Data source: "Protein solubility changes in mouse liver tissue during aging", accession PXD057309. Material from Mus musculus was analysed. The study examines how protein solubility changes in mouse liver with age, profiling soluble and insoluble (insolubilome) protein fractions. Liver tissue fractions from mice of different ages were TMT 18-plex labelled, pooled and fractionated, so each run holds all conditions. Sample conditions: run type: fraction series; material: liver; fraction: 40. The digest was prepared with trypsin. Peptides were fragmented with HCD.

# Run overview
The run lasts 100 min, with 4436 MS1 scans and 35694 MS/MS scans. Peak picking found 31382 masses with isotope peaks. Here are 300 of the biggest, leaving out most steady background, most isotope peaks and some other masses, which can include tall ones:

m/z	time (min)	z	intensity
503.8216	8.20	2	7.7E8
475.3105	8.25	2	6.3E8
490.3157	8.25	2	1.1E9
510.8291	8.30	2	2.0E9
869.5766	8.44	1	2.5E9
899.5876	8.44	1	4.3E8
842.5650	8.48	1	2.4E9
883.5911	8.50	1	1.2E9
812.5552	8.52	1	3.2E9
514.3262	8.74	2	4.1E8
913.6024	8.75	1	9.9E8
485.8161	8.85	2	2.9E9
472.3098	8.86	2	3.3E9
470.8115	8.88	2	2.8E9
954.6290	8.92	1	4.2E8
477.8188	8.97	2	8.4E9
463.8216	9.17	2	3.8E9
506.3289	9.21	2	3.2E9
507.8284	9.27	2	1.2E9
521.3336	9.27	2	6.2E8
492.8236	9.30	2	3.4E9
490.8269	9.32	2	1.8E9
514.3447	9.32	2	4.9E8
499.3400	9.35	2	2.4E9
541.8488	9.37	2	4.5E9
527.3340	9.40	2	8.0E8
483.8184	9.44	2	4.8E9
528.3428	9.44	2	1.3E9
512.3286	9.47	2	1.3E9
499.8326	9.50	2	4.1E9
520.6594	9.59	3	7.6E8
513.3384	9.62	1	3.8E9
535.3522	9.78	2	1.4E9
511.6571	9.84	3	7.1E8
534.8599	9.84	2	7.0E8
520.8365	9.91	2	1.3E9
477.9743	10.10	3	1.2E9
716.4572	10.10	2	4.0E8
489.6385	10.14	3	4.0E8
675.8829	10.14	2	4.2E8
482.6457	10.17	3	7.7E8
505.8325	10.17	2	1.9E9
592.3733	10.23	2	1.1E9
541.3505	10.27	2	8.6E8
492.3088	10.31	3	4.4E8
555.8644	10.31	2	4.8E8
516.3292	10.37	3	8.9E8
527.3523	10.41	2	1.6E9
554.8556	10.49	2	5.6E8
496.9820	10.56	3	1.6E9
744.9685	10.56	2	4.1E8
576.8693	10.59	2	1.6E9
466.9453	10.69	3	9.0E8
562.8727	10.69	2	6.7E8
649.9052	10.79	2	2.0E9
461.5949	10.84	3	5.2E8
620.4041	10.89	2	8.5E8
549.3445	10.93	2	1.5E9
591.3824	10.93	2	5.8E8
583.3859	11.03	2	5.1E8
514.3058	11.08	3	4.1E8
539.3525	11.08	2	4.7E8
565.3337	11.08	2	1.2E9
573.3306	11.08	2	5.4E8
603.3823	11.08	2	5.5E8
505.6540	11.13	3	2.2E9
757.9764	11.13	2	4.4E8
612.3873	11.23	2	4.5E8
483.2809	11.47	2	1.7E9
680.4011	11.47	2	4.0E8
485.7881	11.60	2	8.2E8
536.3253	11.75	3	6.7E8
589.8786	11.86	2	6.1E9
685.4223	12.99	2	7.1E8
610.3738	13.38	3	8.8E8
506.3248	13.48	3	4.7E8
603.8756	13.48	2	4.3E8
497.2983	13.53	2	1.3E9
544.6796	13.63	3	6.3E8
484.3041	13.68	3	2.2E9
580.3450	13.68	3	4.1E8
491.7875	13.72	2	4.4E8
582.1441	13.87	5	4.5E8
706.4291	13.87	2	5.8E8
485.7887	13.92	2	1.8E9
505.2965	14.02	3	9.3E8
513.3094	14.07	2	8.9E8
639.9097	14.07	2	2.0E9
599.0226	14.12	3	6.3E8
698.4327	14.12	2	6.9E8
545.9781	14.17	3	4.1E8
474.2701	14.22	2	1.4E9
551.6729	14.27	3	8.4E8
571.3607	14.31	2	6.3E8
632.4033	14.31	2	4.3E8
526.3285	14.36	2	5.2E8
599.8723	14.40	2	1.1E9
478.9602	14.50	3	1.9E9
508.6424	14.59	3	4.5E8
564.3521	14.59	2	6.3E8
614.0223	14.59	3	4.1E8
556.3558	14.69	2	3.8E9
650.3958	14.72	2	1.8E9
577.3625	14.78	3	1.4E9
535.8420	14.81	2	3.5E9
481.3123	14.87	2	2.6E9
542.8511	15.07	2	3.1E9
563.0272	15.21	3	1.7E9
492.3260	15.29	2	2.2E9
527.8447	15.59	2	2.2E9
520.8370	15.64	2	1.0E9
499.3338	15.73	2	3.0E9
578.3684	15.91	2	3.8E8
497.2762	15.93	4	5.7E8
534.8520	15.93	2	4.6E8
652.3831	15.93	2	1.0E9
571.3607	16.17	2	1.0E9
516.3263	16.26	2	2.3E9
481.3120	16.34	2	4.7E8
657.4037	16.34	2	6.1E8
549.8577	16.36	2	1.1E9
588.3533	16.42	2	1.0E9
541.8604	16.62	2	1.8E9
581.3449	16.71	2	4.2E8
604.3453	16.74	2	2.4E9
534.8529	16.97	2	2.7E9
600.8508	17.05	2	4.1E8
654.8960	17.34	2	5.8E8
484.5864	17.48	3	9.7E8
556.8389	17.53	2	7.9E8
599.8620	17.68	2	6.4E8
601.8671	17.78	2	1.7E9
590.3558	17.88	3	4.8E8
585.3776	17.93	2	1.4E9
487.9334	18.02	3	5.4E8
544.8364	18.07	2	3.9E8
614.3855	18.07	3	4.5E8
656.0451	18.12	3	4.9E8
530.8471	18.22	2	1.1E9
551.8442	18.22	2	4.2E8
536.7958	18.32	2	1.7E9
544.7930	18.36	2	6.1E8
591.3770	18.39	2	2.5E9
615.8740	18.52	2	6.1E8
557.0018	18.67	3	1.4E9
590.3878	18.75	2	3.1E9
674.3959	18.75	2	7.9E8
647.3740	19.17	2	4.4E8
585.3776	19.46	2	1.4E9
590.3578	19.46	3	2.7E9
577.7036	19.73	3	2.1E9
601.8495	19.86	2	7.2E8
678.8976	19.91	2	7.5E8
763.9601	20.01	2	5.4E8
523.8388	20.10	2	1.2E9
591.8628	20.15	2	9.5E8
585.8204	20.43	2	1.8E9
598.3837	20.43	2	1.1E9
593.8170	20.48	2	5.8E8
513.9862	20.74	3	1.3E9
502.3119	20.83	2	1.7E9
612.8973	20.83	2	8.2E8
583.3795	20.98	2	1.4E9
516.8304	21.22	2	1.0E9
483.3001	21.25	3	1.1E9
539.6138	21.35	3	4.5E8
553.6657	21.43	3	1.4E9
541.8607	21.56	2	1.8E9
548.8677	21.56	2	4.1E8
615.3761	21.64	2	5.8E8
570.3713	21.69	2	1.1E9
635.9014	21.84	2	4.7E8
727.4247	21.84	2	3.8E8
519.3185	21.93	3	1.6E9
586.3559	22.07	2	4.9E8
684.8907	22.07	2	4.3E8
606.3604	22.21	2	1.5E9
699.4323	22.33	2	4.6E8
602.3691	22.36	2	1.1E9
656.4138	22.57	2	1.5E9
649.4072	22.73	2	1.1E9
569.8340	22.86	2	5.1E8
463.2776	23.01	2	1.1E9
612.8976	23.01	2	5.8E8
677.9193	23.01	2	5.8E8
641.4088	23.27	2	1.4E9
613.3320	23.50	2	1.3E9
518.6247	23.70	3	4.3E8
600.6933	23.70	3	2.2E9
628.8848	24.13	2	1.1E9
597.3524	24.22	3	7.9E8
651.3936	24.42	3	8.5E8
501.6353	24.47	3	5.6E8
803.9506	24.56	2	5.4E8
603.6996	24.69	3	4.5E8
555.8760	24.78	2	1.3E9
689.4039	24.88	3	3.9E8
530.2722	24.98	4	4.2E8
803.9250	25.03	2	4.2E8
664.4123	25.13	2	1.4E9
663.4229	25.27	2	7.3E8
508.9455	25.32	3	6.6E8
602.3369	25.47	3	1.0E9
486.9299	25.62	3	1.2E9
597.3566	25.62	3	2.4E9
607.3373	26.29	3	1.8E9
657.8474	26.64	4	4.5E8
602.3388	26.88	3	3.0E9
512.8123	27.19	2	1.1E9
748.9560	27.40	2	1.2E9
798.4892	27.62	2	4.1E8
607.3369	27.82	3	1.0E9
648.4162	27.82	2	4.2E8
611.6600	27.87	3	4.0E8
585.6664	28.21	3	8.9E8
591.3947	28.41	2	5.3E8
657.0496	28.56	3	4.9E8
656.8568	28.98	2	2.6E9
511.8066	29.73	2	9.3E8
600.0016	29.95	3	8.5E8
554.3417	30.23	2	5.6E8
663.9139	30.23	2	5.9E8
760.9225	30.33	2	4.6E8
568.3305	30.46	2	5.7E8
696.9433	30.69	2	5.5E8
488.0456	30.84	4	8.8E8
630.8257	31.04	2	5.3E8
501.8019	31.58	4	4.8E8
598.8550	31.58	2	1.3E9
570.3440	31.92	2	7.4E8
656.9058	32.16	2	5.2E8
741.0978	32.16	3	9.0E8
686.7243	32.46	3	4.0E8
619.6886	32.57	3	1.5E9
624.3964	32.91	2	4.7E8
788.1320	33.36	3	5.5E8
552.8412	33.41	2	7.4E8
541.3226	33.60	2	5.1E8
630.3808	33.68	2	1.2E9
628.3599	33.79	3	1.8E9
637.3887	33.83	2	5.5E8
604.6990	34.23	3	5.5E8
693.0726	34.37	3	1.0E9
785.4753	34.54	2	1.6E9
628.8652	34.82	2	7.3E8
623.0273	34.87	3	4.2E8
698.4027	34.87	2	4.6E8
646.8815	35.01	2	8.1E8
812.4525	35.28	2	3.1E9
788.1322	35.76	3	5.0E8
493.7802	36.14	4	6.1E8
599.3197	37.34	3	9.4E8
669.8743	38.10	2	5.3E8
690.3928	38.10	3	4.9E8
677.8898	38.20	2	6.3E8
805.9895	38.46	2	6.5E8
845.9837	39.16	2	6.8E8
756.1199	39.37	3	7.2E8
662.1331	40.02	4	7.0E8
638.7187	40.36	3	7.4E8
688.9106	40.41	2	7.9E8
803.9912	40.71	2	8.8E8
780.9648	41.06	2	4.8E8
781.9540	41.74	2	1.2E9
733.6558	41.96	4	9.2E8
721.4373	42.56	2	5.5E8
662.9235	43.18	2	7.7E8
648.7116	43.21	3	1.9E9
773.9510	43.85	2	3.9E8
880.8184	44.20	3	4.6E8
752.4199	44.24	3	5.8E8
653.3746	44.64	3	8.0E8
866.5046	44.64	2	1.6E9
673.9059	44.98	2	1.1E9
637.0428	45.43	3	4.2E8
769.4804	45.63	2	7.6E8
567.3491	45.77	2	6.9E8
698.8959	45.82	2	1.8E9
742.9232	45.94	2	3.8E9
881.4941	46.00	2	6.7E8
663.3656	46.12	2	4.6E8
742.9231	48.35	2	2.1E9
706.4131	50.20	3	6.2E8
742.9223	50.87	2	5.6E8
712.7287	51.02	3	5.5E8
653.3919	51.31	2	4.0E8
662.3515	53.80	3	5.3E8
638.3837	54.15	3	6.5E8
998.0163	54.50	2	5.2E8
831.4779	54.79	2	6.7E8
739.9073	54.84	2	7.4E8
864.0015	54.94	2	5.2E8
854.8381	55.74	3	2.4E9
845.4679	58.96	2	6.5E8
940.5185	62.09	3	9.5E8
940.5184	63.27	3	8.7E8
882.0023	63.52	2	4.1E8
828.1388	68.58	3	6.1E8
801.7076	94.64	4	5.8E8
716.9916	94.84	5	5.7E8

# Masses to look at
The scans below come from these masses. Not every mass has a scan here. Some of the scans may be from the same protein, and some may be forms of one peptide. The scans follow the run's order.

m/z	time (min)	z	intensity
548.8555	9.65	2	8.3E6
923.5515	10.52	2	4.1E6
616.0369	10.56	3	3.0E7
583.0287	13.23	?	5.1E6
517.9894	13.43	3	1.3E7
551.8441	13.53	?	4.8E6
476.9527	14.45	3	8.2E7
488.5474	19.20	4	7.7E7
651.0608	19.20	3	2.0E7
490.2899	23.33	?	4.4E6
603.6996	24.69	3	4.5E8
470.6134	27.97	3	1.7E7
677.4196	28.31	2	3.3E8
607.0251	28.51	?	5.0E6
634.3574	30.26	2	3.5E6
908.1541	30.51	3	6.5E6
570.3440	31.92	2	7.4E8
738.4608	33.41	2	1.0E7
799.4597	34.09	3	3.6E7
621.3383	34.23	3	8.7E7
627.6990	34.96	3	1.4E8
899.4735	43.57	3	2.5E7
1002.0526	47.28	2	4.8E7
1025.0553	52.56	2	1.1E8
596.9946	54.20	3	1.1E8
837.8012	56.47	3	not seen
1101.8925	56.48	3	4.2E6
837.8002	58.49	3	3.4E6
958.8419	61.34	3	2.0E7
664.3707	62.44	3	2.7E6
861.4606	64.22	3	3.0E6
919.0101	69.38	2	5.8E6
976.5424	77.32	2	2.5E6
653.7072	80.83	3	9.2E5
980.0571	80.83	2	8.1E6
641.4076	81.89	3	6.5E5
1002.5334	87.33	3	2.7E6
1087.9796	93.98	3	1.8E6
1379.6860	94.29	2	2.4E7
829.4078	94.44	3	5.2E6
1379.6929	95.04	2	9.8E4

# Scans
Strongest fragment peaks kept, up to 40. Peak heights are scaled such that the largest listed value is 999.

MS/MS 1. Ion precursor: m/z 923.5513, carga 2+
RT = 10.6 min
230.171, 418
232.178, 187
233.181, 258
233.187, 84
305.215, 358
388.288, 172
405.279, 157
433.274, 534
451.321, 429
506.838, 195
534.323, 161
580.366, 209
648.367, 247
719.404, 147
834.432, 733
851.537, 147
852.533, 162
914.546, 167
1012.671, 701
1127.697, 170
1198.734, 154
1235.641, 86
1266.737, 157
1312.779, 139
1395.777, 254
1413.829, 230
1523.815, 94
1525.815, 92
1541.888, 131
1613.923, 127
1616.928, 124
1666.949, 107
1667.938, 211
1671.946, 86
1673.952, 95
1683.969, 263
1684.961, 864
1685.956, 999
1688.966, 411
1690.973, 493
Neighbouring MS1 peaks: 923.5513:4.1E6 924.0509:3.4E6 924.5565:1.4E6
Interpreted peaks:
451.321: y1+
580.366: y2+
1012.671: y3+
1127.697: y4+
1198.734: y5+
1312.779: y6+
1413.829: y7+
433.274: b1+
534.323: b2+
648.367: b3+
719.404: b4+
834.432: b5+
1266.737: b6+
1395.777: b7+
405.279: a1+
914.546: prec-H2O++
305.215: whole tag
Putative peptide: (tmtpro)-QTNADK(tmtpro)EK(tmtpro), very strong, 99%

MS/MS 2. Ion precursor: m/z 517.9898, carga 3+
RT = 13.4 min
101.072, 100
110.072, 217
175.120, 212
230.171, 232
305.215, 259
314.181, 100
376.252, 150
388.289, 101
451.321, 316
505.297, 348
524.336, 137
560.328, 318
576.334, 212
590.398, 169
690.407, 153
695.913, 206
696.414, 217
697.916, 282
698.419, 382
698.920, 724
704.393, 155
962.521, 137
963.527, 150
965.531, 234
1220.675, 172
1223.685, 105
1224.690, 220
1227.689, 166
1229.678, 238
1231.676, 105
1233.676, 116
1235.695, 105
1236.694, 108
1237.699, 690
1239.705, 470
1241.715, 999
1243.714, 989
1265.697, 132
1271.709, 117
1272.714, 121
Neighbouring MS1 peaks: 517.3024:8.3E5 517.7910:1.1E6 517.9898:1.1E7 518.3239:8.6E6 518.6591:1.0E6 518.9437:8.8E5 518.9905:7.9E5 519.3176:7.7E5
Interpreted peaks:
451.321: y1+
524.336: y6++
376.252: b1+
505.297: b2+
576.334: b3+
704.393: b4+
590.398: y2-NH3+
101.072: immonium Q
305.215: whole tag
Putative peptide: (tmtpro)-AEAQQLRK(tmtpro), strong, 90%

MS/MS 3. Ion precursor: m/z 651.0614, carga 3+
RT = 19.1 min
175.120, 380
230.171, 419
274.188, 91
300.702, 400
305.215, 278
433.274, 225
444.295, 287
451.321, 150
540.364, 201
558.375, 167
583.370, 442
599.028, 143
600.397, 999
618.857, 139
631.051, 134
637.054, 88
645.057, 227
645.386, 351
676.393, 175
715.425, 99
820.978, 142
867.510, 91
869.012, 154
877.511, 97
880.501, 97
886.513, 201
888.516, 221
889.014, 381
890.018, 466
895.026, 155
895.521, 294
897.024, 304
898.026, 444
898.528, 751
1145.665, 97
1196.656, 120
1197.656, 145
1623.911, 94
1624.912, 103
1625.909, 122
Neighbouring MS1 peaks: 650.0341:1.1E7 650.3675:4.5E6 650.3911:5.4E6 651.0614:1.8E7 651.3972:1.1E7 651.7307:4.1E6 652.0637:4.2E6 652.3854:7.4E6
Interpreted peaks:
175.120: y1+
274.188: y2+
600.397: y5+
300.702: y5++
715.425: y6+
433.274: b1+
676.393: b6++
583.370: y5-NH3+
645.057: prec-H2O+++
645.386: prec-NH3+++
305.215: whole tag
Putative peptide: (tmtpro)-QLK(tmtpro)EEDGLRVR, very strong, 99%

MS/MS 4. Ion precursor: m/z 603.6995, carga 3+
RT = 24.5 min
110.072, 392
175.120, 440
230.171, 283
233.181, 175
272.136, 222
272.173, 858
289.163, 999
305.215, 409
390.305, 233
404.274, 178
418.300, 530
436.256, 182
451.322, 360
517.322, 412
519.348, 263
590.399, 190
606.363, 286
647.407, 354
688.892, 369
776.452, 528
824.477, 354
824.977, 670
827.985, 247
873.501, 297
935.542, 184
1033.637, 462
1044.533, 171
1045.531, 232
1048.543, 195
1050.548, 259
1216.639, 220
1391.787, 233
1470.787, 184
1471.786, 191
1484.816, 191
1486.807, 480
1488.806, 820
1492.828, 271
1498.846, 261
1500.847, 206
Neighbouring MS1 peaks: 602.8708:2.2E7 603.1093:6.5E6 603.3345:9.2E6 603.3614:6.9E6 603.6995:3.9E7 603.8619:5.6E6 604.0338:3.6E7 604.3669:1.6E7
Interpreted peaks:
451.322: y1+
404.274: y4++
1033.637: y6+
517.322: y6++
1391.787: y9+
418.300: b1+
519.348: b2+
647.407: b3+
776.452: b4+
873.501: b5+
590.399: y2-NH3+
390.305: a1+
305.215: whole tag
Putative peptide: (tmtpro)-LTQEPESIRK(tmtpro), very strong, 99%

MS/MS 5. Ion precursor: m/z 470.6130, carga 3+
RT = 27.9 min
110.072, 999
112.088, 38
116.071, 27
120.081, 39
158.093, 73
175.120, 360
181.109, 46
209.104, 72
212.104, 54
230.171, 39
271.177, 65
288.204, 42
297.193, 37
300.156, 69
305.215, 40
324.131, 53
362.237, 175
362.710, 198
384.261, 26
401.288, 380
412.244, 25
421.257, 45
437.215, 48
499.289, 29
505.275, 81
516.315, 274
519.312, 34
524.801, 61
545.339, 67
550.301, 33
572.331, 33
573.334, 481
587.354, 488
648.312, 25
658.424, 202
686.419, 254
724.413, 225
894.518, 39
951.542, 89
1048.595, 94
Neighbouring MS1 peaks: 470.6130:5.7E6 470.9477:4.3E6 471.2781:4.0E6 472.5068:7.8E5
Interpreted peaks:
894.518: y5+
951.542: y6+
1048.595: y7+
524.801: y7++
362.237: b1+
516.315: b3+
305.215: whole tag
Putative peptide: (tmtpro)-GPGVNTEK(tmtpro), weak, 40%

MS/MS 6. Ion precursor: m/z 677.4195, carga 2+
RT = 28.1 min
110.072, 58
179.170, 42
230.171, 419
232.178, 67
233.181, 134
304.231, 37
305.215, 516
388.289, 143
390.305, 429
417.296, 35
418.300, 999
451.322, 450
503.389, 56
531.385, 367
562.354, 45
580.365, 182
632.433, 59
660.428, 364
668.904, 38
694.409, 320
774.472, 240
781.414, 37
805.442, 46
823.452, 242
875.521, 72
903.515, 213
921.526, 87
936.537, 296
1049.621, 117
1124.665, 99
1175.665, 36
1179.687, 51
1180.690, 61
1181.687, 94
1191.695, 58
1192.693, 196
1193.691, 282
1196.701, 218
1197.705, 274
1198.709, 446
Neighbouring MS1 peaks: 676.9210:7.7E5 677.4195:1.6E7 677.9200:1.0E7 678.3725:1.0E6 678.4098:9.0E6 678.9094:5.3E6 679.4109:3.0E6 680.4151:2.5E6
Interpreted peaks:
451.322: y1+
694.409: y4+
823.452: y5+
936.537: y6+
418.300: b1+
531.385: b2+
660.428: b3+
903.515: b6+
805.442: y5-H2O+
390.305: a1+
503.389: a2+
632.433: a3+
875.521: a6+
668.904: prec-NH3++
305.215: whole tag
Putative peptide: (tmtpro)-LIEAGDK(tmtpro), strong, 85%

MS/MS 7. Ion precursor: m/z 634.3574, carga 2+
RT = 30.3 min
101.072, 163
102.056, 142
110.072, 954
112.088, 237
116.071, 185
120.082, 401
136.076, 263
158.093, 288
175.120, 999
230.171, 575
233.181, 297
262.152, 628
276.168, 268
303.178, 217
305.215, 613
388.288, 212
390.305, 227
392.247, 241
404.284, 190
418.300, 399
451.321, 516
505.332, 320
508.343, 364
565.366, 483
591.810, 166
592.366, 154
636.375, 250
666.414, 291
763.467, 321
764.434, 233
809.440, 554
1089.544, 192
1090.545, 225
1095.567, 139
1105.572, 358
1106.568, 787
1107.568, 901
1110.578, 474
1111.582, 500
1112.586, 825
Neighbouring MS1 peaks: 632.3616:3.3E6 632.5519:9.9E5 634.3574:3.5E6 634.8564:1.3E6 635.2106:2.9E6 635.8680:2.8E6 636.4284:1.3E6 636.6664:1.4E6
Interpreted peaks:
175.120: y1+
262.152: y2+
392.247: b1+
505.332: b2+
636.375: b3+
764.434: b4+
158.093: y1-NH3+
101.072: immonium Q
102.056: immonium E
112.088: immonium R-NH3
305.215: whole tag
Putative peptide: (tmtpro)-SLMQLESR, very strong, 99%

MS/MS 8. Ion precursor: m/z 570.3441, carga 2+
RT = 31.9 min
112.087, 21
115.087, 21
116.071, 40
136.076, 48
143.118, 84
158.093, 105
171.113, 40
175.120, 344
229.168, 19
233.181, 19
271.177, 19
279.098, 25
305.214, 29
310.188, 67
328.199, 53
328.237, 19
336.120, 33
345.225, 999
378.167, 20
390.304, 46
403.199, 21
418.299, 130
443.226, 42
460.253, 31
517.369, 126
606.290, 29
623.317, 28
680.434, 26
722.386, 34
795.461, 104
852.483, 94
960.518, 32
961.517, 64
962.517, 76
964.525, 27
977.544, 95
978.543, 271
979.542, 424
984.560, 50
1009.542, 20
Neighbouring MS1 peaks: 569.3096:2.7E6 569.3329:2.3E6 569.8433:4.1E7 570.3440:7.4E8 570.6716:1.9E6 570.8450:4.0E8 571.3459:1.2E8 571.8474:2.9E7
Interpreted peaks:
175.120: y1+
345.225: y3+
460.253: y4+
623.317: y5+
722.386: y6+
418.299: b1+
517.369: b2+
680.434: b3+
795.461: b4+
852.483: b5+
158.093: y1-NH3+
271.177: y2-NH3+
328.199: y3-NH3+
443.226: y4-NH3+
606.290: y5-NH3+
390.304: a1+
143.118: int GI-CO
171.113: int GI
279.098: int YD
336.120: int YDG
378.167: int VYD
112.087: immonium R-NH3
136.076: immonium Y
305.214: whole tag
Putative peptide: (tmtpro)-LVYDGIR, very strong, 99%

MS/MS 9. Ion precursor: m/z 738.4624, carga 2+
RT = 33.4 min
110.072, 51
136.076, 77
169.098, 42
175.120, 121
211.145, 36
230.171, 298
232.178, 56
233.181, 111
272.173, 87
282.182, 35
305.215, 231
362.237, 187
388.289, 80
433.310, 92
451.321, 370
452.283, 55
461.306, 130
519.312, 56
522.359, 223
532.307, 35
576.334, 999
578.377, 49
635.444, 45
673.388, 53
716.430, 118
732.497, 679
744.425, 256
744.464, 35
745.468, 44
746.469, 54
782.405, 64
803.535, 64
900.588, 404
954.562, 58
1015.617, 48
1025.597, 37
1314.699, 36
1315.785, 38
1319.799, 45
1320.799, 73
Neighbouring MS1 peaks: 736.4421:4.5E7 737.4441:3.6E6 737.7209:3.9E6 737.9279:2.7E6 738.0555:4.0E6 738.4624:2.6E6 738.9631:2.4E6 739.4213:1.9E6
Interpreted peaks:
451.321: y1+
522.359: y2+
635.444: y3+
732.497: y4+
803.535: y5+
900.588: y6+
1015.617: y7+
362.237: b1+
461.306: b2+
576.334: b3+
673.388: b4+
744.425: b5+
954.562: b7+
1025.597: b8+
433.310: a2+
716.430: a5+
169.098: int PA
211.145: int PL
282.182: int APL
305.215: whole tag
Putative peptide: (tmtpro)-GVDPAPLAK(tmtpro), very strong, 99%

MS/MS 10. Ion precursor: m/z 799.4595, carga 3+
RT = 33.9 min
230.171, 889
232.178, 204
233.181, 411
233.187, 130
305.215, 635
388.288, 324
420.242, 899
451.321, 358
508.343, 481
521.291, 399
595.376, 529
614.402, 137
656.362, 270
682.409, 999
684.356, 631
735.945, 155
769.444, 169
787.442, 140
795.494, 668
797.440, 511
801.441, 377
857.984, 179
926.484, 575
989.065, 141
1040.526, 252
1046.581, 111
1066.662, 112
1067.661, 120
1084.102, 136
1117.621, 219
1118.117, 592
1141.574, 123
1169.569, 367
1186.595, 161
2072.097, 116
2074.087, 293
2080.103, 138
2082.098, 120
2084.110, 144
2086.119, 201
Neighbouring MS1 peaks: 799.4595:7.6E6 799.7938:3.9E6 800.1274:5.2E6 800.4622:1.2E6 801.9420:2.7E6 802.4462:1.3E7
Interpreted peaks:
451.321: y1+
508.343: y2+
595.376: y3+
682.409: y4+
795.494: y5+
614.402: y6++
735.945: y8++
989.065: y12++
420.242: b1+
521.291: b2+
684.356: b3+
797.440: b4+
926.484: b5+
1040.526: b6+
1169.569: b7+
801.441: b8++
857.984: b9++
656.362: a3+
769.444: a4+
1141.574: a7+
305.215: whole tag
Putative peptide: (tmtpro)-DTYLENEK(tmtpro)LSSGK(tmtpro), very strong, 99%

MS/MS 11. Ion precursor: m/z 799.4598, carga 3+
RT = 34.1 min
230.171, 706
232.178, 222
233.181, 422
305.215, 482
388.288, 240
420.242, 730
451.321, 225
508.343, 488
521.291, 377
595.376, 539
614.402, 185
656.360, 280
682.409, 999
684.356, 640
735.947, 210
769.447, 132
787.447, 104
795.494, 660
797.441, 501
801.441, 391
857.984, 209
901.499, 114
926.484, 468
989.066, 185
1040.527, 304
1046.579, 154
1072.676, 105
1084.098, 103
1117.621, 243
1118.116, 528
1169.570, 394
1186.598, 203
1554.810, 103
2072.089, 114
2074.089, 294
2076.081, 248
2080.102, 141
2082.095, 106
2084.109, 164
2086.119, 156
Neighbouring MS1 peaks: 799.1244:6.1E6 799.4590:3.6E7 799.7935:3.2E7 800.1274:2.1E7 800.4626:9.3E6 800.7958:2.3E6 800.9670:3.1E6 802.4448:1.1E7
Same precursor as scan 10 and at about the same time. Shared peaks include that scan's y1+, y2+, y3+, y4+, y5+, y6++, y8++ and y12++.
Interpreted peaks:
451.321: y1+
508.343: y2+
595.376: y3+
682.409: y4+
795.494: y5+
614.402: y6++
735.947: y8++
989.066: y12++
420.242: b1+
521.291: b2+
684.356: b3+
797.441: b4+
926.484: b5+
1040.527: b6+
1169.570: b7+
801.441: b8++
857.984: b9++
901.499: b10++
656.360: a3+
769.447: a4+
305.215: whole tag
Putative peptide: (tmtpro)-DTYLENEK(tmtpro)LSSGK(tmtpro), very strong, 99%

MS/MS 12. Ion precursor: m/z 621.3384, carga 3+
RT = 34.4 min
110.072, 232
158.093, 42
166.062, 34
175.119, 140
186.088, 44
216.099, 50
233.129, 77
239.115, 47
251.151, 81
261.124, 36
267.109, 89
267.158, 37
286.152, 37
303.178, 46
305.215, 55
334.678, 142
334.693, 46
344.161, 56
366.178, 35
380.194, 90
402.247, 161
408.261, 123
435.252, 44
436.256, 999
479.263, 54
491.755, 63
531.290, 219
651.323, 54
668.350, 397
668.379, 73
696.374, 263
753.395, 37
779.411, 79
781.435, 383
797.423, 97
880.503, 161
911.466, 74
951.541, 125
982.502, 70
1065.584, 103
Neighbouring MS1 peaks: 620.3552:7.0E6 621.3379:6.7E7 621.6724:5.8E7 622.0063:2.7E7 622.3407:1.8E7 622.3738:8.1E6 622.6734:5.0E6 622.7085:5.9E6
Interpreted peaks:
175.119: y1+
303.178: y2+
402.247: y3+
531.290: y4+
668.350: y5+
334.678: y5++
781.435: y6+
880.503: y7+
951.541: y8+
1065.584: y9+
436.256: b1+
696.374: b3+
797.423: b4+
911.466: b5+
982.502: b6+
158.093: y1-NH3+
286.152: y2-NH3+
651.323: y5-NH3+
779.411: b4-H2O+
408.261: a1+
668.379: a3+
186.088: int NA
216.099: int TN
233.129: int PY-CO
239.115: int HE-CO
251.151: int IH
261.124: int PY
267.109: int HE
366.178: int HEV
380.194: int IHE
479.263: int VIHE
110.072: immonium H
305.215: whole tag
Putative peptide: (tmtpro)-MPYTNAVIHEVQR, very strong, 99%

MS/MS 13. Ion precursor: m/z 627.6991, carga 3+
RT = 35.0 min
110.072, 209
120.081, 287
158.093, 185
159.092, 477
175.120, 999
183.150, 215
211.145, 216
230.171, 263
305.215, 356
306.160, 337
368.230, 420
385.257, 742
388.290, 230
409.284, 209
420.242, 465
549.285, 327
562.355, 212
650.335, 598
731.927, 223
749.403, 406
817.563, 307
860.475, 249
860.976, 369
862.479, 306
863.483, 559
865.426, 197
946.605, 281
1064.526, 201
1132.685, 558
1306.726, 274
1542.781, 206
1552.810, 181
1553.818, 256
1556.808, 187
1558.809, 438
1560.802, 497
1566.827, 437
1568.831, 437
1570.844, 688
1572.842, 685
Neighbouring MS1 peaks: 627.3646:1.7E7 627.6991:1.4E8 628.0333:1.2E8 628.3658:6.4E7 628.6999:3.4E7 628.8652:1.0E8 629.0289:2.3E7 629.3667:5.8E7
Interpreted peaks:
175.120: y1+
385.257: y3+
817.563: y4+
409.284: y4++
946.605: y5+
1132.685: y6+
420.242: b1+
549.285: b2+
650.335: b3+
749.403: b4+
1064.526: b6+
158.093: y1-NH3+
368.230: y3-NH3+
183.150: int PL-CO
211.145: int PL
562.355: int EK(tmtpro)
159.092: immonium W
305.215: whole tag
Putative peptide: (tmtpro)-DETVWEK(tmtpro)PLR, very strong, 99%

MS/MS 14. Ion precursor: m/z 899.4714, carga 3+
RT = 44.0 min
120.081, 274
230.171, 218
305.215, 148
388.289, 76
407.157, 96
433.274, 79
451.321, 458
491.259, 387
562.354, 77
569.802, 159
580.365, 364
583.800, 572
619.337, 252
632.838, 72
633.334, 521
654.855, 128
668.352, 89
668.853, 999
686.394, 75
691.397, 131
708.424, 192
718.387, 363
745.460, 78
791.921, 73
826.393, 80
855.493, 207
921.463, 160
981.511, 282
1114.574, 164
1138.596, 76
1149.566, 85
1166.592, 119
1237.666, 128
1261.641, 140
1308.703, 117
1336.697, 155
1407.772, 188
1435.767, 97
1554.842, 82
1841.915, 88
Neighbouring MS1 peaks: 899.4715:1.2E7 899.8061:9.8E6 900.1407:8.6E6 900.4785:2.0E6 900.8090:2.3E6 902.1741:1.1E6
Interpreted peaks:
451.321: y1+
580.365: y2+
708.424: y3+
855.493: y4+
1114.574: y7+
1261.641: y8+
433.274: b1+
981.511: b5+
491.259: b5++
1166.592: b7+
583.800: b7++
633.334: b8++
1336.697: b9+
668.853: b9++
1435.767: b10+
718.387: b10++
791.921: b11++
1841.915: b14+
921.463: b14++
562.354: y2-H2O+
691.397: y3-NH3+
686.394: b3-NH3+
1149.566: b7-NH3+
1138.596: a7+
1308.703: a9+
1407.772: a10+
407.157: int FGSD
120.081: immonium F
305.215: whole tag
Putative peptide: (tmtpro)-QNRYDGQVAVFGSDFQEK(tmtpro), very strong, 99%

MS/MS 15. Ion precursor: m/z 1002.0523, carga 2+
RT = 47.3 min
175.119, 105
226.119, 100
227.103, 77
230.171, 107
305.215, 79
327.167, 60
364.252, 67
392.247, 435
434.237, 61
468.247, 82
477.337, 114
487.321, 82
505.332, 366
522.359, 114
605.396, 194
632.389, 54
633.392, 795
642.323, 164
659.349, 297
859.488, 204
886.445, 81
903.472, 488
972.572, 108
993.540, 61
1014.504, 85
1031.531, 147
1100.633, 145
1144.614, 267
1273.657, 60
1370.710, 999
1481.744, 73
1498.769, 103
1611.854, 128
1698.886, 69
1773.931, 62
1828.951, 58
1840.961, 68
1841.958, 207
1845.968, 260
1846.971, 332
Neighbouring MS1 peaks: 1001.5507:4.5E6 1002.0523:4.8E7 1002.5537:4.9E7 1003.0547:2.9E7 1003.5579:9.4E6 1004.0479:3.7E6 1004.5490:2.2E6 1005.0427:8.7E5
Interpreted peaks:
175.119: y1+
434.237: y4+
659.349: y6+
903.472: y8+
1031.531: y9+
1144.614: y10+
1273.657: y11+
1370.710: y12+
1498.769: y13+
1611.854: y14+
392.247: b1+
505.332: b2+
633.392: b3+
859.488: b5+
972.572: b6+
1100.633: b7+
642.323: y6-NH3+
886.445: y8-NH3+
1014.504: y9-NH3+
1481.744: y13-NH3+
487.321: b2-H2O+
364.252: a1+
477.337: a2+
605.396: a3+
993.540: prec-NH3++
226.119: int QP
227.103: int PE
327.167: int PQT
468.247: int LQPE
305.215: whole tag
Putative peptide: (tmtpro)-SLQPEIQPFPQTASR, very strong, 99%

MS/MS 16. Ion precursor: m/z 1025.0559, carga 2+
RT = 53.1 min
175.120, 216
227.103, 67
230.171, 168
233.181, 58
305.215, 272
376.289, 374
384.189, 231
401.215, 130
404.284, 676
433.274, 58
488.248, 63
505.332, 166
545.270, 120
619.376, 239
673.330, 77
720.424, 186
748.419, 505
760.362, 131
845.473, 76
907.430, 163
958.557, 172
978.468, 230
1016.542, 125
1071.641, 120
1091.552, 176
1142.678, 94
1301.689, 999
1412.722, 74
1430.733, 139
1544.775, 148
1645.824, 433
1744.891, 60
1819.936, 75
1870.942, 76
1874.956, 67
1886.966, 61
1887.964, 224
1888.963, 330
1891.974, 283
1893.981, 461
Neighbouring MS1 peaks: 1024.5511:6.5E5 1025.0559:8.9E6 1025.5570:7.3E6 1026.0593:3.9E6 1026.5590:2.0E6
Interpreted peaks:
175.120: y1+
401.215: y3+
488.248: y4+
545.270: y5+
673.330: y6+
760.362: y7+
907.430: y8+
978.468: y9+
1091.552: y10+
1301.689: y12+
1430.733: y13+
1544.775: y14+
1645.824: y15+
404.284: b1+
505.332: b2+
619.376: b3+
748.419: b4+
845.473: b5+
958.557: b6+
1071.641: b7+
1142.678: b8+
384.189: y3-NH3+
1412.722: y13-H2O+
376.289: a1+
720.424: a4+
1016.542: prec-NH3++
227.103: int EP
305.215: whole tag
Putative peptide: (tmtpro)-VTNEPILAFSQGSPER, very strong, 99%

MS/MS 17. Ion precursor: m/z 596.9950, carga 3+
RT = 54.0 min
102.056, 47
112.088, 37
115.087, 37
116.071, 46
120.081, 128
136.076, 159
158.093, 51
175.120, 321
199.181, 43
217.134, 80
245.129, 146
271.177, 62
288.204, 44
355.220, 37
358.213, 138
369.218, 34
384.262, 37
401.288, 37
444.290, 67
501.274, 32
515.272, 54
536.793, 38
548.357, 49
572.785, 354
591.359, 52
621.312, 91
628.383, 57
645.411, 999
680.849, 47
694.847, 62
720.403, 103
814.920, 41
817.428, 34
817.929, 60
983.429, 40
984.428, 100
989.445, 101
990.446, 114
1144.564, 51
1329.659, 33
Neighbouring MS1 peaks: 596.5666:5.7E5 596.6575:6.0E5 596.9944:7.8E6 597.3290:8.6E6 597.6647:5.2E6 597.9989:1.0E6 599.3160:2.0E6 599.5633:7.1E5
Interpreted peaks:
175.120: y1+
288.204: y2+
401.288: y3+
548.357: y4+
645.411: y5+
369.218: b3++
515.272: b5++
1144.564: b6+
572.785: b6++
621.312: b7++
694.847: b8++
158.093: y1-NH3+
271.177: y2-NH3+
384.262: y3-NH3+
628.383: y5-NH3+
591.359: b2-NH3+
720.403: b3-NH3+
217.134: int PF-CO
245.129: int PF
358.213: int PFL
102.056: immonium E
112.088: immonium R-NH3
120.081: immonium F
136.076: immonium Y
Putative peptide: (tmtpro)-RFEYEDPFLIR, very strong, 99%

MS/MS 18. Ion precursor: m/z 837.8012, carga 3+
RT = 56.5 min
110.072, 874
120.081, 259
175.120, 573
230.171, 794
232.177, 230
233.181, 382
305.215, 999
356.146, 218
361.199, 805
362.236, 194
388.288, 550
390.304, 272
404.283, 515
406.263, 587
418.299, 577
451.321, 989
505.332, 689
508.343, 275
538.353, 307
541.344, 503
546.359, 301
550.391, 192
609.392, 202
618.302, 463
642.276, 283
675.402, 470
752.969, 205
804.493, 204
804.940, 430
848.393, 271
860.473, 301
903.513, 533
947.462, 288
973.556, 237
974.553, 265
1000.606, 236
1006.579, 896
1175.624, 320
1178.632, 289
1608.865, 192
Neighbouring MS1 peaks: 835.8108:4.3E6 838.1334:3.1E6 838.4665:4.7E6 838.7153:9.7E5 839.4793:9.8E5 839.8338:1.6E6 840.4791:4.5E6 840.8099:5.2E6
Interpreted peaks:
175.120: y1+
361.199: y2+
618.302: y4+
848.393: y6+
947.462: y7+
1608.865: y11+
804.940: y11++
418.299: b1+
546.359: b2+
675.402: b3+
903.513: b5+
974.553: b6+
390.304: a1+
305.215: whole tag
Putative peptide: (tmtpro)-LQELDAASK(tmtpro)VTEQEWR, very strong, 99%

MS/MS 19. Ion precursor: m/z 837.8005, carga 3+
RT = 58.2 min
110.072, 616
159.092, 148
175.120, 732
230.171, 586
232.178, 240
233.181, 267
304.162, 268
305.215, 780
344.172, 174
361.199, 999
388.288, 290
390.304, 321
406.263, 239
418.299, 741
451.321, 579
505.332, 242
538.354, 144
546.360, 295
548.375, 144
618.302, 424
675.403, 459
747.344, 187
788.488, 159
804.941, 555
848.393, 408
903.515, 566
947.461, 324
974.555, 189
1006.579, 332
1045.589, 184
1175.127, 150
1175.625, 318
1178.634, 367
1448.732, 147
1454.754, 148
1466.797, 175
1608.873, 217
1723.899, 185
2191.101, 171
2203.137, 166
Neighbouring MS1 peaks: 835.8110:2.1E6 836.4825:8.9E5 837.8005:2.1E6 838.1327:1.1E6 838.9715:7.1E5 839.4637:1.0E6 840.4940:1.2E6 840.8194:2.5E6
Same precursor as scan 18, but 2 min later. The peaks in common include scan 18's b6+, y1+, y2+, y4+, y6+, y7+, y11+ and y11++.
Interpreted peaks:
175.120: y1+
361.199: y2+
618.302: y4+
747.344: y5+
848.393: y6+
947.461: y7+
1466.797: y9+
1608.873: y11+
804.941: y11++
1723.899: y12+
418.299: b1+
546.360: b2+
675.403: b3+
788.488: b4+
903.515: b5+
974.555: b6+
1045.589: b7+
344.172: y2-NH3+
390.304: a1+
159.092: immonium W
305.215: whole tag
Putative peptide: (tmtpro)-LQELDAASK(tmtpro)VTEQEWR, very strong, 99%

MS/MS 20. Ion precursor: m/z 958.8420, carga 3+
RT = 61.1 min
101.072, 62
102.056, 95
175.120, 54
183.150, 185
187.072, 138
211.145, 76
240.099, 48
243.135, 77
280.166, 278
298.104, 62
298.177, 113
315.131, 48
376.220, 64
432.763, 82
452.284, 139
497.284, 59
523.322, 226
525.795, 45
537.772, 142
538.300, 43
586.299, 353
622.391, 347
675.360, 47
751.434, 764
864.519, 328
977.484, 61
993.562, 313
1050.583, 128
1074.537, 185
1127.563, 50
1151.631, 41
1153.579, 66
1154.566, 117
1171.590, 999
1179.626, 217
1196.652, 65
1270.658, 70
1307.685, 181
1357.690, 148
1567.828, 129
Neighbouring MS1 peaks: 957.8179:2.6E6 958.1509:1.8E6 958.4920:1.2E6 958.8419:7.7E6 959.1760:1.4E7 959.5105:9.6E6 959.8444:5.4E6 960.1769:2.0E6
Interpreted peaks:
175.120: y1+
538.300: y4+
675.360: y5+
977.484: y8+
1074.537: y9+
537.772: y9++
1171.590: y10+
586.299: y10++
1270.658: y11+
1357.690: y12+
1567.828: y14+
452.284: b1+
523.322: b2+
622.391: b3+
751.434: b4+
864.519: b5+
993.562: b6+
1050.583: b7+
1179.626: b8+
1307.685: b9+
1153.579: y10-H2O+
1154.566: y10-NH3+
1151.631: a8+
183.150: int PI-CO
187.072: int EG
211.145: int PI
243.135: int EL
280.166: int PIS-H2O
298.177: int PIS
315.131: int GEQ
101.072: immonium Q
102.056: immonium E
Putative peptide: (tmtpro)-FAVELEGEQPISVPPSTNHTVYR, very strong, 99%

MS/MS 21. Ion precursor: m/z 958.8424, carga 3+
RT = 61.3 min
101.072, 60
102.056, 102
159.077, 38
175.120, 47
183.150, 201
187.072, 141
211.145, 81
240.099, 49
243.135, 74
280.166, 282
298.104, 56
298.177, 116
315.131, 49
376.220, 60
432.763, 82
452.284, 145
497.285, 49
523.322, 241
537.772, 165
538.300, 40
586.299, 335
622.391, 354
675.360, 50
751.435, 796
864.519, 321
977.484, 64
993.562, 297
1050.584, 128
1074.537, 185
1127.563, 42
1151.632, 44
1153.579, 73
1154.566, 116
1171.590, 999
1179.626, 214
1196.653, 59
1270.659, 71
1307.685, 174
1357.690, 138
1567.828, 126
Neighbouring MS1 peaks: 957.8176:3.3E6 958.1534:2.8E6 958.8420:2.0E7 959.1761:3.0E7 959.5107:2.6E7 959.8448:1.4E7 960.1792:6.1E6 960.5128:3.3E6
Same precursor as scan 20 and at about the same time. Shared peaks include that scan's y8+, y9+, y9++, y10+, y10++, y11+, y12+ and y14+.
Interpreted peaks:
175.120: y1+
538.300: y4+
675.360: y5+
977.484: y8+
1074.537: y9+
537.772: y9++
1171.590: y10+
586.299: y10++
1270.659: y11+
1357.690: y12+
1567.828: y14+
452.284: b1+
523.322: b2+
622.391: b3+
751.435: b4+
864.519: b5+
993.562: b6+
1050.584: b7+
1179.626: b8+
1307.685: b9+
1153.579: y10-H2O+
1154.566: y10-NH3+
1151.632: a8+
159.077: int EG-CO
183.150: int PI-CO
187.072: int EG
211.145: int PI
243.135: int EL
280.166: int PIS-H2O
298.177: int PIS
315.131: int GEQ
101.072: immonium Q
102.056: immonium E
Putative peptide: (tmtpro)-FAVELEGEQPISVPPSTNHTVYR, very strong, 99%

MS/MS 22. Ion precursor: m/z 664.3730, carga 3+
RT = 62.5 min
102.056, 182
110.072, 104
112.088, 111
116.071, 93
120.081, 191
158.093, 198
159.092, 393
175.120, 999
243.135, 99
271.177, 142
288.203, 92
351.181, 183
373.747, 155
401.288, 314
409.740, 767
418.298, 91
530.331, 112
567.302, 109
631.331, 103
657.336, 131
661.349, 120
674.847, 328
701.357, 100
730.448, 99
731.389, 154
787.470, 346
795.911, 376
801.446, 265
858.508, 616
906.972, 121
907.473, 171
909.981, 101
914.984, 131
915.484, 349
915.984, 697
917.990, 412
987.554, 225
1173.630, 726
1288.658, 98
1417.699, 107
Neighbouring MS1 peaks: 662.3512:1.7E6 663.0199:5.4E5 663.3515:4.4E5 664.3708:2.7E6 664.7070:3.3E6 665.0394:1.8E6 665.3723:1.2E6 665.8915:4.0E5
Interpreted peaks:
175.120: y1+
288.203: y2+
401.288: y3+
530.331: y4+
730.448: y6+
787.470: y7+
858.508: y8+
987.554: y9+
1173.630: y10+
1288.658: y11+
1417.699: y12+
418.298: b1+
409.740: b4++
567.302: b6++
631.331: b8++
674.847: b9++
731.389: b10++
795.911: b11++
158.093: y1-NH3+
271.177: y2-NH3+
801.446: b4-NH3+
243.135: int LE
102.056: immonium E
112.088: immonium R-NH3
159.092: immonium W
Putative peptide: (tmtpro)-LREDWEAGSLELLR, very strong, 99%

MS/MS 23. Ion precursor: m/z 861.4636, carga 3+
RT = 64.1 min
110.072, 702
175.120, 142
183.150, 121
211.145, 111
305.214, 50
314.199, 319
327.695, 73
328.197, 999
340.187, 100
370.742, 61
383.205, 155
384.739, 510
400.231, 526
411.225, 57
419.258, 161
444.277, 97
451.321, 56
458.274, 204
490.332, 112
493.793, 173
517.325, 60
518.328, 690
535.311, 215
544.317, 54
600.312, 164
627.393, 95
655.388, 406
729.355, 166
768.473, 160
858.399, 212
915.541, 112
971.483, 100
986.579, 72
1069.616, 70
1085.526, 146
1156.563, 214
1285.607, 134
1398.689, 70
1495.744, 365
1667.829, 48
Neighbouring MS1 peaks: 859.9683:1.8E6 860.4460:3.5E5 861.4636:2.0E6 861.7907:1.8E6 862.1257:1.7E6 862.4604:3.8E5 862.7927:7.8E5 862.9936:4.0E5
Interpreted peaks:
175.120: y1+
400.231: y4+
600.312: y6+
729.355: y7+
858.399: y8+
971.483: y9+
1085.526: y10+
1156.563: y11+
1285.607: y12+
1398.689: y13+
1495.744: y14+
1667.829: y16+
419.258: b1+
518.328: b2+
655.388: b3+
328.197: b3++
768.473: b4+
384.739: b4++
915.541: b5+
458.274: b5++
986.579: b6+
493.793: b6++
544.317: b7++
383.205: y4-NH3+
1069.616: b7-H2O+
535.311: b7-H2O++
490.332: a2+
627.393: a3+
183.150: int PL-CO
211.145: int PL
340.187: int PLE
411.225: int PLEA
110.072: immonium H
305.214: whole tag
Putative peptide: (tmtpro)-NVHLFATPLEANLEEAEPGAR, very strong, 99%

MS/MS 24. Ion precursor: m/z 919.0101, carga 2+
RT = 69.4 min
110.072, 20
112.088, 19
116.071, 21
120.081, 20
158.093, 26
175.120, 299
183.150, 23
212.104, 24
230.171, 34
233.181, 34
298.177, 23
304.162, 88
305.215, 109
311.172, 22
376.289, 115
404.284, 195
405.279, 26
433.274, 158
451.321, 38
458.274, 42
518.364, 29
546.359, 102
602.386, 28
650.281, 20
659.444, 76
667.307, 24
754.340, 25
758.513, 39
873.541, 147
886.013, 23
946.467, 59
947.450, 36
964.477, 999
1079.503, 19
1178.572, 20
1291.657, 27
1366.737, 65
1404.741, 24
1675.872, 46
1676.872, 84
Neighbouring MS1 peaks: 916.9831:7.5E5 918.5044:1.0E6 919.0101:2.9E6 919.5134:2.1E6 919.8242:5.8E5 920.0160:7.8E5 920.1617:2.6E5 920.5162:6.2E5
Interpreted peaks:
175.120: y1+
304.162: y2+
667.307: y5+
754.340: y6+
964.477: y8+
1079.503: y9+
1178.572: y10+
1291.657: y11+
1404.741: y12+
433.274: b1+
546.359: b2+
659.444: b3+
758.513: b4+
873.541: b5+
158.093: y1-NH3+
650.281: y5-NH3+
946.467: y8-H2O+
947.450: y8-NH3+
405.279: a1+
518.364: a2+
298.177: int PLS
112.088: immonium R-NH3
120.081: immonium F
305.215: whole tag
Putative peptide: (tmtpro)-QIIVDPLSFSEER, very strong, 99%

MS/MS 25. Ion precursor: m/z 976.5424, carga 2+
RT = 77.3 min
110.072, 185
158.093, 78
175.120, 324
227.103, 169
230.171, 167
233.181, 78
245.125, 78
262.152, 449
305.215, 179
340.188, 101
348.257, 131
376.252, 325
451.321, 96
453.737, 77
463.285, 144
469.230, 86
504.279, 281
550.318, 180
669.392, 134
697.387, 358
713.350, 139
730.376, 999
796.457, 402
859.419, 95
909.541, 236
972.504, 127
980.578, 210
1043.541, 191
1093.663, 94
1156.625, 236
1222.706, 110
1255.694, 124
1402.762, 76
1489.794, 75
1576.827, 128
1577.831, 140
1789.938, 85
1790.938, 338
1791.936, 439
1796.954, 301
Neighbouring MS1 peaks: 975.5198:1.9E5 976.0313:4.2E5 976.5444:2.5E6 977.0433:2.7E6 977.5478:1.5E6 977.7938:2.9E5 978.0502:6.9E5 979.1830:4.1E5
Interpreted peaks:
175.120: y1+
262.152: y2+
504.279: y4+
730.376: y6+
859.419: y7+
972.504: y8+
1043.541: y9+
1156.625: y10+
1255.694: y11+
1402.762: y12+
1489.794: y13+
1576.827: y14+
376.252: b1+
463.285: b2+
550.318: b3+
697.387: b4+
796.457: b5+
909.541: b6+
980.578: b7+
1093.663: b8+
1222.706: b9+
158.093: y1-NH3+
245.125: y2-NH3+
713.350: y6-NH3+
348.257: a1+
669.392: a4+
227.103: int EP
340.188: int LEP
469.230: int LEPE
305.215: whole tag
1577.831: y14+ iso1
Putative peptide: (tmtpro)-ASSFVLALEPELESR, very strong, 99%

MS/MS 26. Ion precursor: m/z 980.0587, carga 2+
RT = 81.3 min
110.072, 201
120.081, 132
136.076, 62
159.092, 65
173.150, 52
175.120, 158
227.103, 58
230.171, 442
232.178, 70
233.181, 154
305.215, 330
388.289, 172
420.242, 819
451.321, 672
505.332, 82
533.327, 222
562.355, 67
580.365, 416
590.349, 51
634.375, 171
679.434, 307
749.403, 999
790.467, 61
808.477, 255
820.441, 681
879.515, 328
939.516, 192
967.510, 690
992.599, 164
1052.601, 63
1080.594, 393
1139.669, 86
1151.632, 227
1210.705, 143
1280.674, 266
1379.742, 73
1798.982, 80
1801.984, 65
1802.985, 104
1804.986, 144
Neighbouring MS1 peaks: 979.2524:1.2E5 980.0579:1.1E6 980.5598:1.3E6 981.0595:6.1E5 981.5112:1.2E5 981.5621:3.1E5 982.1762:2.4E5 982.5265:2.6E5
Interpreted peaks:
451.321: y1+
580.365: y2+
679.434: y3+
808.477: y4+
879.515: y5+
992.599: y6+
1139.669: y7+
1210.705: y8+
420.242: b1+
533.327: b2+
634.375: b3+
749.403: b4+
820.441: b5+
967.510: b6+
1080.594: b7+
1151.632: b8+
1280.674: b9+
1379.742: b10+
562.355: y2-H2O+
790.467: y4-H2O+
505.332: a2+
939.516: a6+
1052.601: a7+
120.081: immonium F
305.215: whole tag
Putative peptide: (tmtpro)-DLTDAFLAEVEK(tmtpro), very strong, 99%

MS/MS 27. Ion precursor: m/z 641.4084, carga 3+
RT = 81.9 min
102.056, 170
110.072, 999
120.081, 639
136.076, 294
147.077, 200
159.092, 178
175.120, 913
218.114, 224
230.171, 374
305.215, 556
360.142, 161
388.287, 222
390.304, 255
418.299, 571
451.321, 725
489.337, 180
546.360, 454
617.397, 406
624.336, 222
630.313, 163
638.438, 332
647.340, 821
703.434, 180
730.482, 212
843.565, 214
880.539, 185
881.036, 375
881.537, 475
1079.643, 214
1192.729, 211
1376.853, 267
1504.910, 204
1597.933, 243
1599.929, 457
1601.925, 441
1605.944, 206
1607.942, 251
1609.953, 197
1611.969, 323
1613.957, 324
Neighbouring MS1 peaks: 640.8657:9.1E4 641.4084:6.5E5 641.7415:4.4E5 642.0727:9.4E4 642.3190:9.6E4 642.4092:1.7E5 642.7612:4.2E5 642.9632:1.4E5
Interpreted peaks:
175.120: y1+
647.340: y5+
1079.643: y6+
1192.729: y7+
1376.853: y9+
1504.910: y10+
418.299: b1+
546.360: b2+
617.397: b3+
730.482: b4+
843.565: b5+
638.438: b6++
630.313: y5-NH3+
390.304: a1+
360.142: int PMM
305.215: whole tag
Putative peptide: (tmtpro)-LQAILK(tmtpro)PMMLR, very strong, 99%

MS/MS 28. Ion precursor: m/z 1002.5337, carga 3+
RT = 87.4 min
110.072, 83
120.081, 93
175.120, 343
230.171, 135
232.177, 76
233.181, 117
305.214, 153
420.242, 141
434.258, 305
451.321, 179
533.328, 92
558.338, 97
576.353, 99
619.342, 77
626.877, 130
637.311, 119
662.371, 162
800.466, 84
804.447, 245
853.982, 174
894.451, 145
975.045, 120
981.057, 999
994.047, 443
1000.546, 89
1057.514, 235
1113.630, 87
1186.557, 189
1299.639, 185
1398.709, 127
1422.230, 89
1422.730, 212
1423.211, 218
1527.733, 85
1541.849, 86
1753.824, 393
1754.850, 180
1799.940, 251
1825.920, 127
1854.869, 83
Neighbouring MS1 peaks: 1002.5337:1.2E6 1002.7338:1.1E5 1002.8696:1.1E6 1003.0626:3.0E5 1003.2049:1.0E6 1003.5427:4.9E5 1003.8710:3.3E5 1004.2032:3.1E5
Interpreted peaks:
175.120: y1+
637.311: y4+
894.451: y7+
1057.514: y8+
1186.557: y9+
1299.639: y10+
1398.709: y11+
434.258: b1+
533.328: b2+
662.371: b3+
576.353: b5++
626.877: b6++
804.447: b9++
853.982: b10++
975.045: b12++
120.081: immonium F
305.214: whole tag
Putative peptide: (tmtpro)-EVEGK(tmtpro)TPEEVIEYSAVFWER, very strong, 99%

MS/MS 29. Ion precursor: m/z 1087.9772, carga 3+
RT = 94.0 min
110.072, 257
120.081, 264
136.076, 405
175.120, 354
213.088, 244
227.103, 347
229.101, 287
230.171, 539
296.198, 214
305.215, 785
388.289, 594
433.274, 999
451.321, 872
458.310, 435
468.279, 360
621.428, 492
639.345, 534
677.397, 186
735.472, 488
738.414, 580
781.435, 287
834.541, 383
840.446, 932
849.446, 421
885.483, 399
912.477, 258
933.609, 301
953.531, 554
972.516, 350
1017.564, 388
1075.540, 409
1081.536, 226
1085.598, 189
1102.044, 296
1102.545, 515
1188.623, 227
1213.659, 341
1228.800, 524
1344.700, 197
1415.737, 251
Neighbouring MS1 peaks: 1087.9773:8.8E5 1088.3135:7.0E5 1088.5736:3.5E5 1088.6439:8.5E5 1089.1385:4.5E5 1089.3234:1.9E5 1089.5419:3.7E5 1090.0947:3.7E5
Interpreted peaks:
451.321: y1+
621.428: y3+
735.472: y4+
834.541: y5+
933.609: y6+
1228.800: y9+
468.279: b1+
639.345: b3+
738.414: b4+
885.483: b5+
972.516: b6+
1085.598: b7+
1213.659: b8+
1344.700: b9+
1415.737: b10+
1017.564: b12++
296.198: int PVV
120.081: immonium F
136.076: immonium Y
305.215: whole tag
Putative peptide: (tmtpro)-YGNVFSLQMAWK(tmtpro)PVVVVNGLK(tmtpro), very strong, 99%

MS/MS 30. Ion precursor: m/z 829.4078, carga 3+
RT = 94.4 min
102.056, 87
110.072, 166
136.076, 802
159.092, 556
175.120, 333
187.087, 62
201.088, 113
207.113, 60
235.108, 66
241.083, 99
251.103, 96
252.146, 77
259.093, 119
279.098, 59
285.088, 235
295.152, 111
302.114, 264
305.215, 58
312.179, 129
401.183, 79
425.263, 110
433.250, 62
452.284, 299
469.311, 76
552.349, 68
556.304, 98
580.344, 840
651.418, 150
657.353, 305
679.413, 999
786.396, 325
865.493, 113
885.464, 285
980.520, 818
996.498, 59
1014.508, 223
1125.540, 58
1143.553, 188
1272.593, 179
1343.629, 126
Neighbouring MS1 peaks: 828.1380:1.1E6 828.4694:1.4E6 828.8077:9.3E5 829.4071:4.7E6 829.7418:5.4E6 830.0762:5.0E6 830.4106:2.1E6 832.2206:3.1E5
Interpreted peaks:
175.120: y1+
312.179: y2+
425.263: y3+
556.304: y4+
657.353: y5+
786.396: y6+
885.464: y7+
1014.508: y8+
1143.553: y9+
1272.593: y10+
1343.629: y11+
452.284: b1+
580.344: b2+
679.413: b3+
865.493: b4+
980.520: b5+
295.152: y2-NH3+
996.498: y8-H2O+
1125.540: y9-H2O+
552.349: a2+
651.418: a3+
201.088: int AE
207.113: int YA-CO
235.108: int YA
241.083: int EE-H2O
251.103: int DY-CO
259.093: int EE
279.098: int DY
302.114: int WD
401.183: int VWD
102.056: immonium E
110.072: immonium H
136.076: immonium Y
159.092: immonium W
305.215: whole tag
Putative peptide: (tmtpro)-FQVWDYAEEEVETMLHR, very strong, 99%

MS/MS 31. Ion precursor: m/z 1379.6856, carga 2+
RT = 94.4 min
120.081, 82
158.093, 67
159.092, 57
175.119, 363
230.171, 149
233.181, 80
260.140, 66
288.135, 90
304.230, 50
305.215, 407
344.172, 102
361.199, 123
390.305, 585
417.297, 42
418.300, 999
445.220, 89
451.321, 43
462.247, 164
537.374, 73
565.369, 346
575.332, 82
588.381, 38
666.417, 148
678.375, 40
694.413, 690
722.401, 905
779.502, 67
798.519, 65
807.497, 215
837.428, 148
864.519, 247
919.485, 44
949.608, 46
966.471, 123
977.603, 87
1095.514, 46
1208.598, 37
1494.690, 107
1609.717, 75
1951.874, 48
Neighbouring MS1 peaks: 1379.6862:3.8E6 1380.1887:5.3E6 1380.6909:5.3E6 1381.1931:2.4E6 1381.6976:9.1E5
Interpreted peaks:
175.119: y1+
361.199: y2+
462.247: y3+
575.332: y4+
722.401: y5+
837.428: y6+
966.471: y7+
1095.514: y8+
1208.598: y9+
1494.690: y12+
1609.717: y13+
1951.874: y17+
418.300: b1+
565.369: b2+
694.413: b3+
807.497: b4+
864.519: b5+
977.603: b6+
158.093: y1-NH3+
344.172: y2-NH3+
445.220: y3-NH3+
390.305: a1+
537.374: a2+
666.417: a3+
779.502: a4+
949.608: a6+
260.140: int TW-CO
288.135: int TW
120.081: immonium F
159.092: immonium W
305.215: whole tag
Putative peptide: (tmtpro)-IFELGLGDDDGNLEEDFITWR, very strong, 99%

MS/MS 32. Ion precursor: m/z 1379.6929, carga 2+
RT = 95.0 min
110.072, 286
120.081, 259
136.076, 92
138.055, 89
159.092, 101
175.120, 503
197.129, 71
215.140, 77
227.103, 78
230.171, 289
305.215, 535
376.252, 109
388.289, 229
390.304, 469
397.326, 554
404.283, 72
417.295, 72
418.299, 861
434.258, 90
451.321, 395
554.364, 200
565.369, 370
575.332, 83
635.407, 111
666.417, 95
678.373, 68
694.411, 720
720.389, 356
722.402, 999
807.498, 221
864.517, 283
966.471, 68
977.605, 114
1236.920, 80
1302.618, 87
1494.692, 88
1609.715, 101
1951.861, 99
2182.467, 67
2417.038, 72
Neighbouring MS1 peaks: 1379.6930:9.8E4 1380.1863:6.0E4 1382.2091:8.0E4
The same precursor as scan 31. Recurring here: scan 31's b6+, y1+, y4+, y5+, y7+, y12+, y13+ and y17+.
Interpreted peaks:
175.120: y1+
575.332: y4+
722.402: y5+
966.471: y7+
1494.692: y12+
1609.715: y13+
1951.861: y17+
418.299: b1+
565.369: b2+
694.411: b3+
807.498: b4+
864.517: b5+
977.605: b6+
390.304: a1+
666.417: a3+
197.129: int IT-H2O
215.140: int IT
120.081: immonium F
159.092: immonium W
305.215: whole tag
Putative peptide: (tmtpro)-IFELGLGDDDGNLEEDFITWR, very strong, 99%

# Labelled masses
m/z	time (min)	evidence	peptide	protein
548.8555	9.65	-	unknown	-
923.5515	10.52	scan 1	(tmtpro)-QTNADK(tmtpro)EK(tmtpro)	Thrap3
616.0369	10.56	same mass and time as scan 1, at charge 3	(tmtpro)-QTNADK(tmtpro)EK(tmtpro)	Thrap3
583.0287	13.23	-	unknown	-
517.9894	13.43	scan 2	(tmtpro)-AEAQQLRK(tmtpro)	Cdc37
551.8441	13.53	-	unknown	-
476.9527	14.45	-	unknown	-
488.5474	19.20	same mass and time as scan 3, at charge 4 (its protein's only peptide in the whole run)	(tmtpro)-QLK(tmtpro)EEDGLRVR	Vapb (rests on one peptide)
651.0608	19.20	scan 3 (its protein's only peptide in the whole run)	(tmtpro)-QLK(tmtpro)EEDGLRVR	Vapb (rests on one peptide)
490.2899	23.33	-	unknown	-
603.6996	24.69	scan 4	(tmtpro)-LTQEPESIRK(tmtpro)	Cltb
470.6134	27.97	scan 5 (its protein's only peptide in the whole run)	(tmtpro)-GPGVNTEK(tmtpro) (only a guess)	Znf462, if the peptide is right (rests on one peptide)
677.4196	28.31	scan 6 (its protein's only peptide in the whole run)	(tmtpro)-LIEAGDK(tmtpro)	Lcorl (rests on one peptide)
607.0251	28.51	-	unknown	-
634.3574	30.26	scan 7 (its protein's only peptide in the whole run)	(tmtpro)-SLMQLESR	Exd2 (rests on one peptide)
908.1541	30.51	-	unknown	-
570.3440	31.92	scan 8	(tmtpro)-LVYDGIR	Ctnna1
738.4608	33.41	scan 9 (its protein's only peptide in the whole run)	(tmtpro)-GVDPAPLAK(tmtpro)	Hectd1 (rests on one peptide)
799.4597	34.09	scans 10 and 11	(tmtpro)-DTYLENEK(tmtpro)LSSGK(tmtpro)	Rpn1
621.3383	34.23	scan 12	(tmtpro)-MPYTNAVIHEVQR	Cyp2d26 (or a close relative)
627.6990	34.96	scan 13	(tmtpro)-DETVWEK(tmtpro)PLR	Cyp2d26 (or a close relative)
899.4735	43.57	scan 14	(tmtpro)-QNRYDGQVAVFGSDFQEK(tmtpro)	Uba1
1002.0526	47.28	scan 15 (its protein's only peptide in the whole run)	(tmtpro)-SLQPEIQPFPQTASR	Hrg (rests on one peptide)
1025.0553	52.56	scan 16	(tmtpro)-VTNEPILAFSQGSPER	Aldh4a1
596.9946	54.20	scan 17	(tmtpro)-RFEYEDPFLIR	a variant or close relative of Cyp2d26
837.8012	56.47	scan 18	(tmtpro)-LQELDAASK(tmtpro)VTEQEWR	Cltb
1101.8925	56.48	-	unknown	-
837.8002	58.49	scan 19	(tmtpro)-LQELDAASK(tmtpro)VTEQEWR	Cltb
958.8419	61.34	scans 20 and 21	(tmtpro)-FAVELEGEQPISVPPSTNHTVYR	Aldh4a1
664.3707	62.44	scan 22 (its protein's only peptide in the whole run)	(tmtpro)-LREDWEAGSLELLR	Card10 (rests on one peptide)
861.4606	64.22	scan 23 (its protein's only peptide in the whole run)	(tmtpro)-NVHLFATPLEANLEEAEPGAR	Flt4 (rests on one peptide)
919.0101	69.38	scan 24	(tmtpro)-QIIVDPLSFSEER	Ctnna1
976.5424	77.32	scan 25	(tmtpro)-ASSFVLALEPELESR	Rpn1
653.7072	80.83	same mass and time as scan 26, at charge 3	(tmtpro)-DLTDAFLAEVEK(tmtpro)	Cyp2d26
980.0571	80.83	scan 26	(tmtpro)-DLTDAFLAEVEK(tmtpro)	Cyp2d26
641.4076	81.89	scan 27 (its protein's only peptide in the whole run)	(tmtpro)-LQAILK(tmtpro)PMMLR	Chd7 (or a close relative) (rests on one peptide)
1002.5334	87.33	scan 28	(tmtpro)-EVEGK(tmtpro)TPEEVIEYSAVFWER	Smarca5
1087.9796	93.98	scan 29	(tmtpro)-YGNVFSLQMAWK(tmtpro)PVVVVNGLK(tmtpro)	Cyp2d26
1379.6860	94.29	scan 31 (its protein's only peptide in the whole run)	(tmtpro)-IFELGLGDDDGNLEEDFITWR	Por (rests on one peptide)
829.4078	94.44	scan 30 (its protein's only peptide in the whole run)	(tmtpro)-FQVWDYAEEEVETMLHR	Dnph1 (rests on one peptide)
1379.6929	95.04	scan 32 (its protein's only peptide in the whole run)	(tmtpro)-IFELGLGDDDGNLEEDFITWR	Por (rests on one peptide)

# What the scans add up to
- Scans 4, 18 and 19: 2 peptides of Clathrin light chain B (Cltb, Q6IRU5). These scans cover residues 96-105 and 114-129 of its 229 residues.
- Scans 8 and 24: 2 peptides of Catenin alpha-1 (Ctnna1, P26231). These scans cover residues 288-300 and 617-623 of its 906 residues.
- Scans 10, 11 and 25: 2 peptides of Dolichyl-diphosphooligosaccharide--protein glycosyltransferase subunit 1 (Rpn1, Q91YQ5). These scans cover residues 67-81 and 581-593 of its 608 residues.
- Scans 12, 13, 17, 26 and 29: 5 peptides of Cytochrome P450 2D26 (Cyp2d26, Q8CIM7) or of its close relatives.
- Scans 16, 20 and 21: 2 peptides of Delta-1-pyrroline-5-carboxylate dehydrogenase, mitochondrial (Aldh4a1, Q8CHT0). These scans cover residues 31-46 and 175-197 of its 562 residues.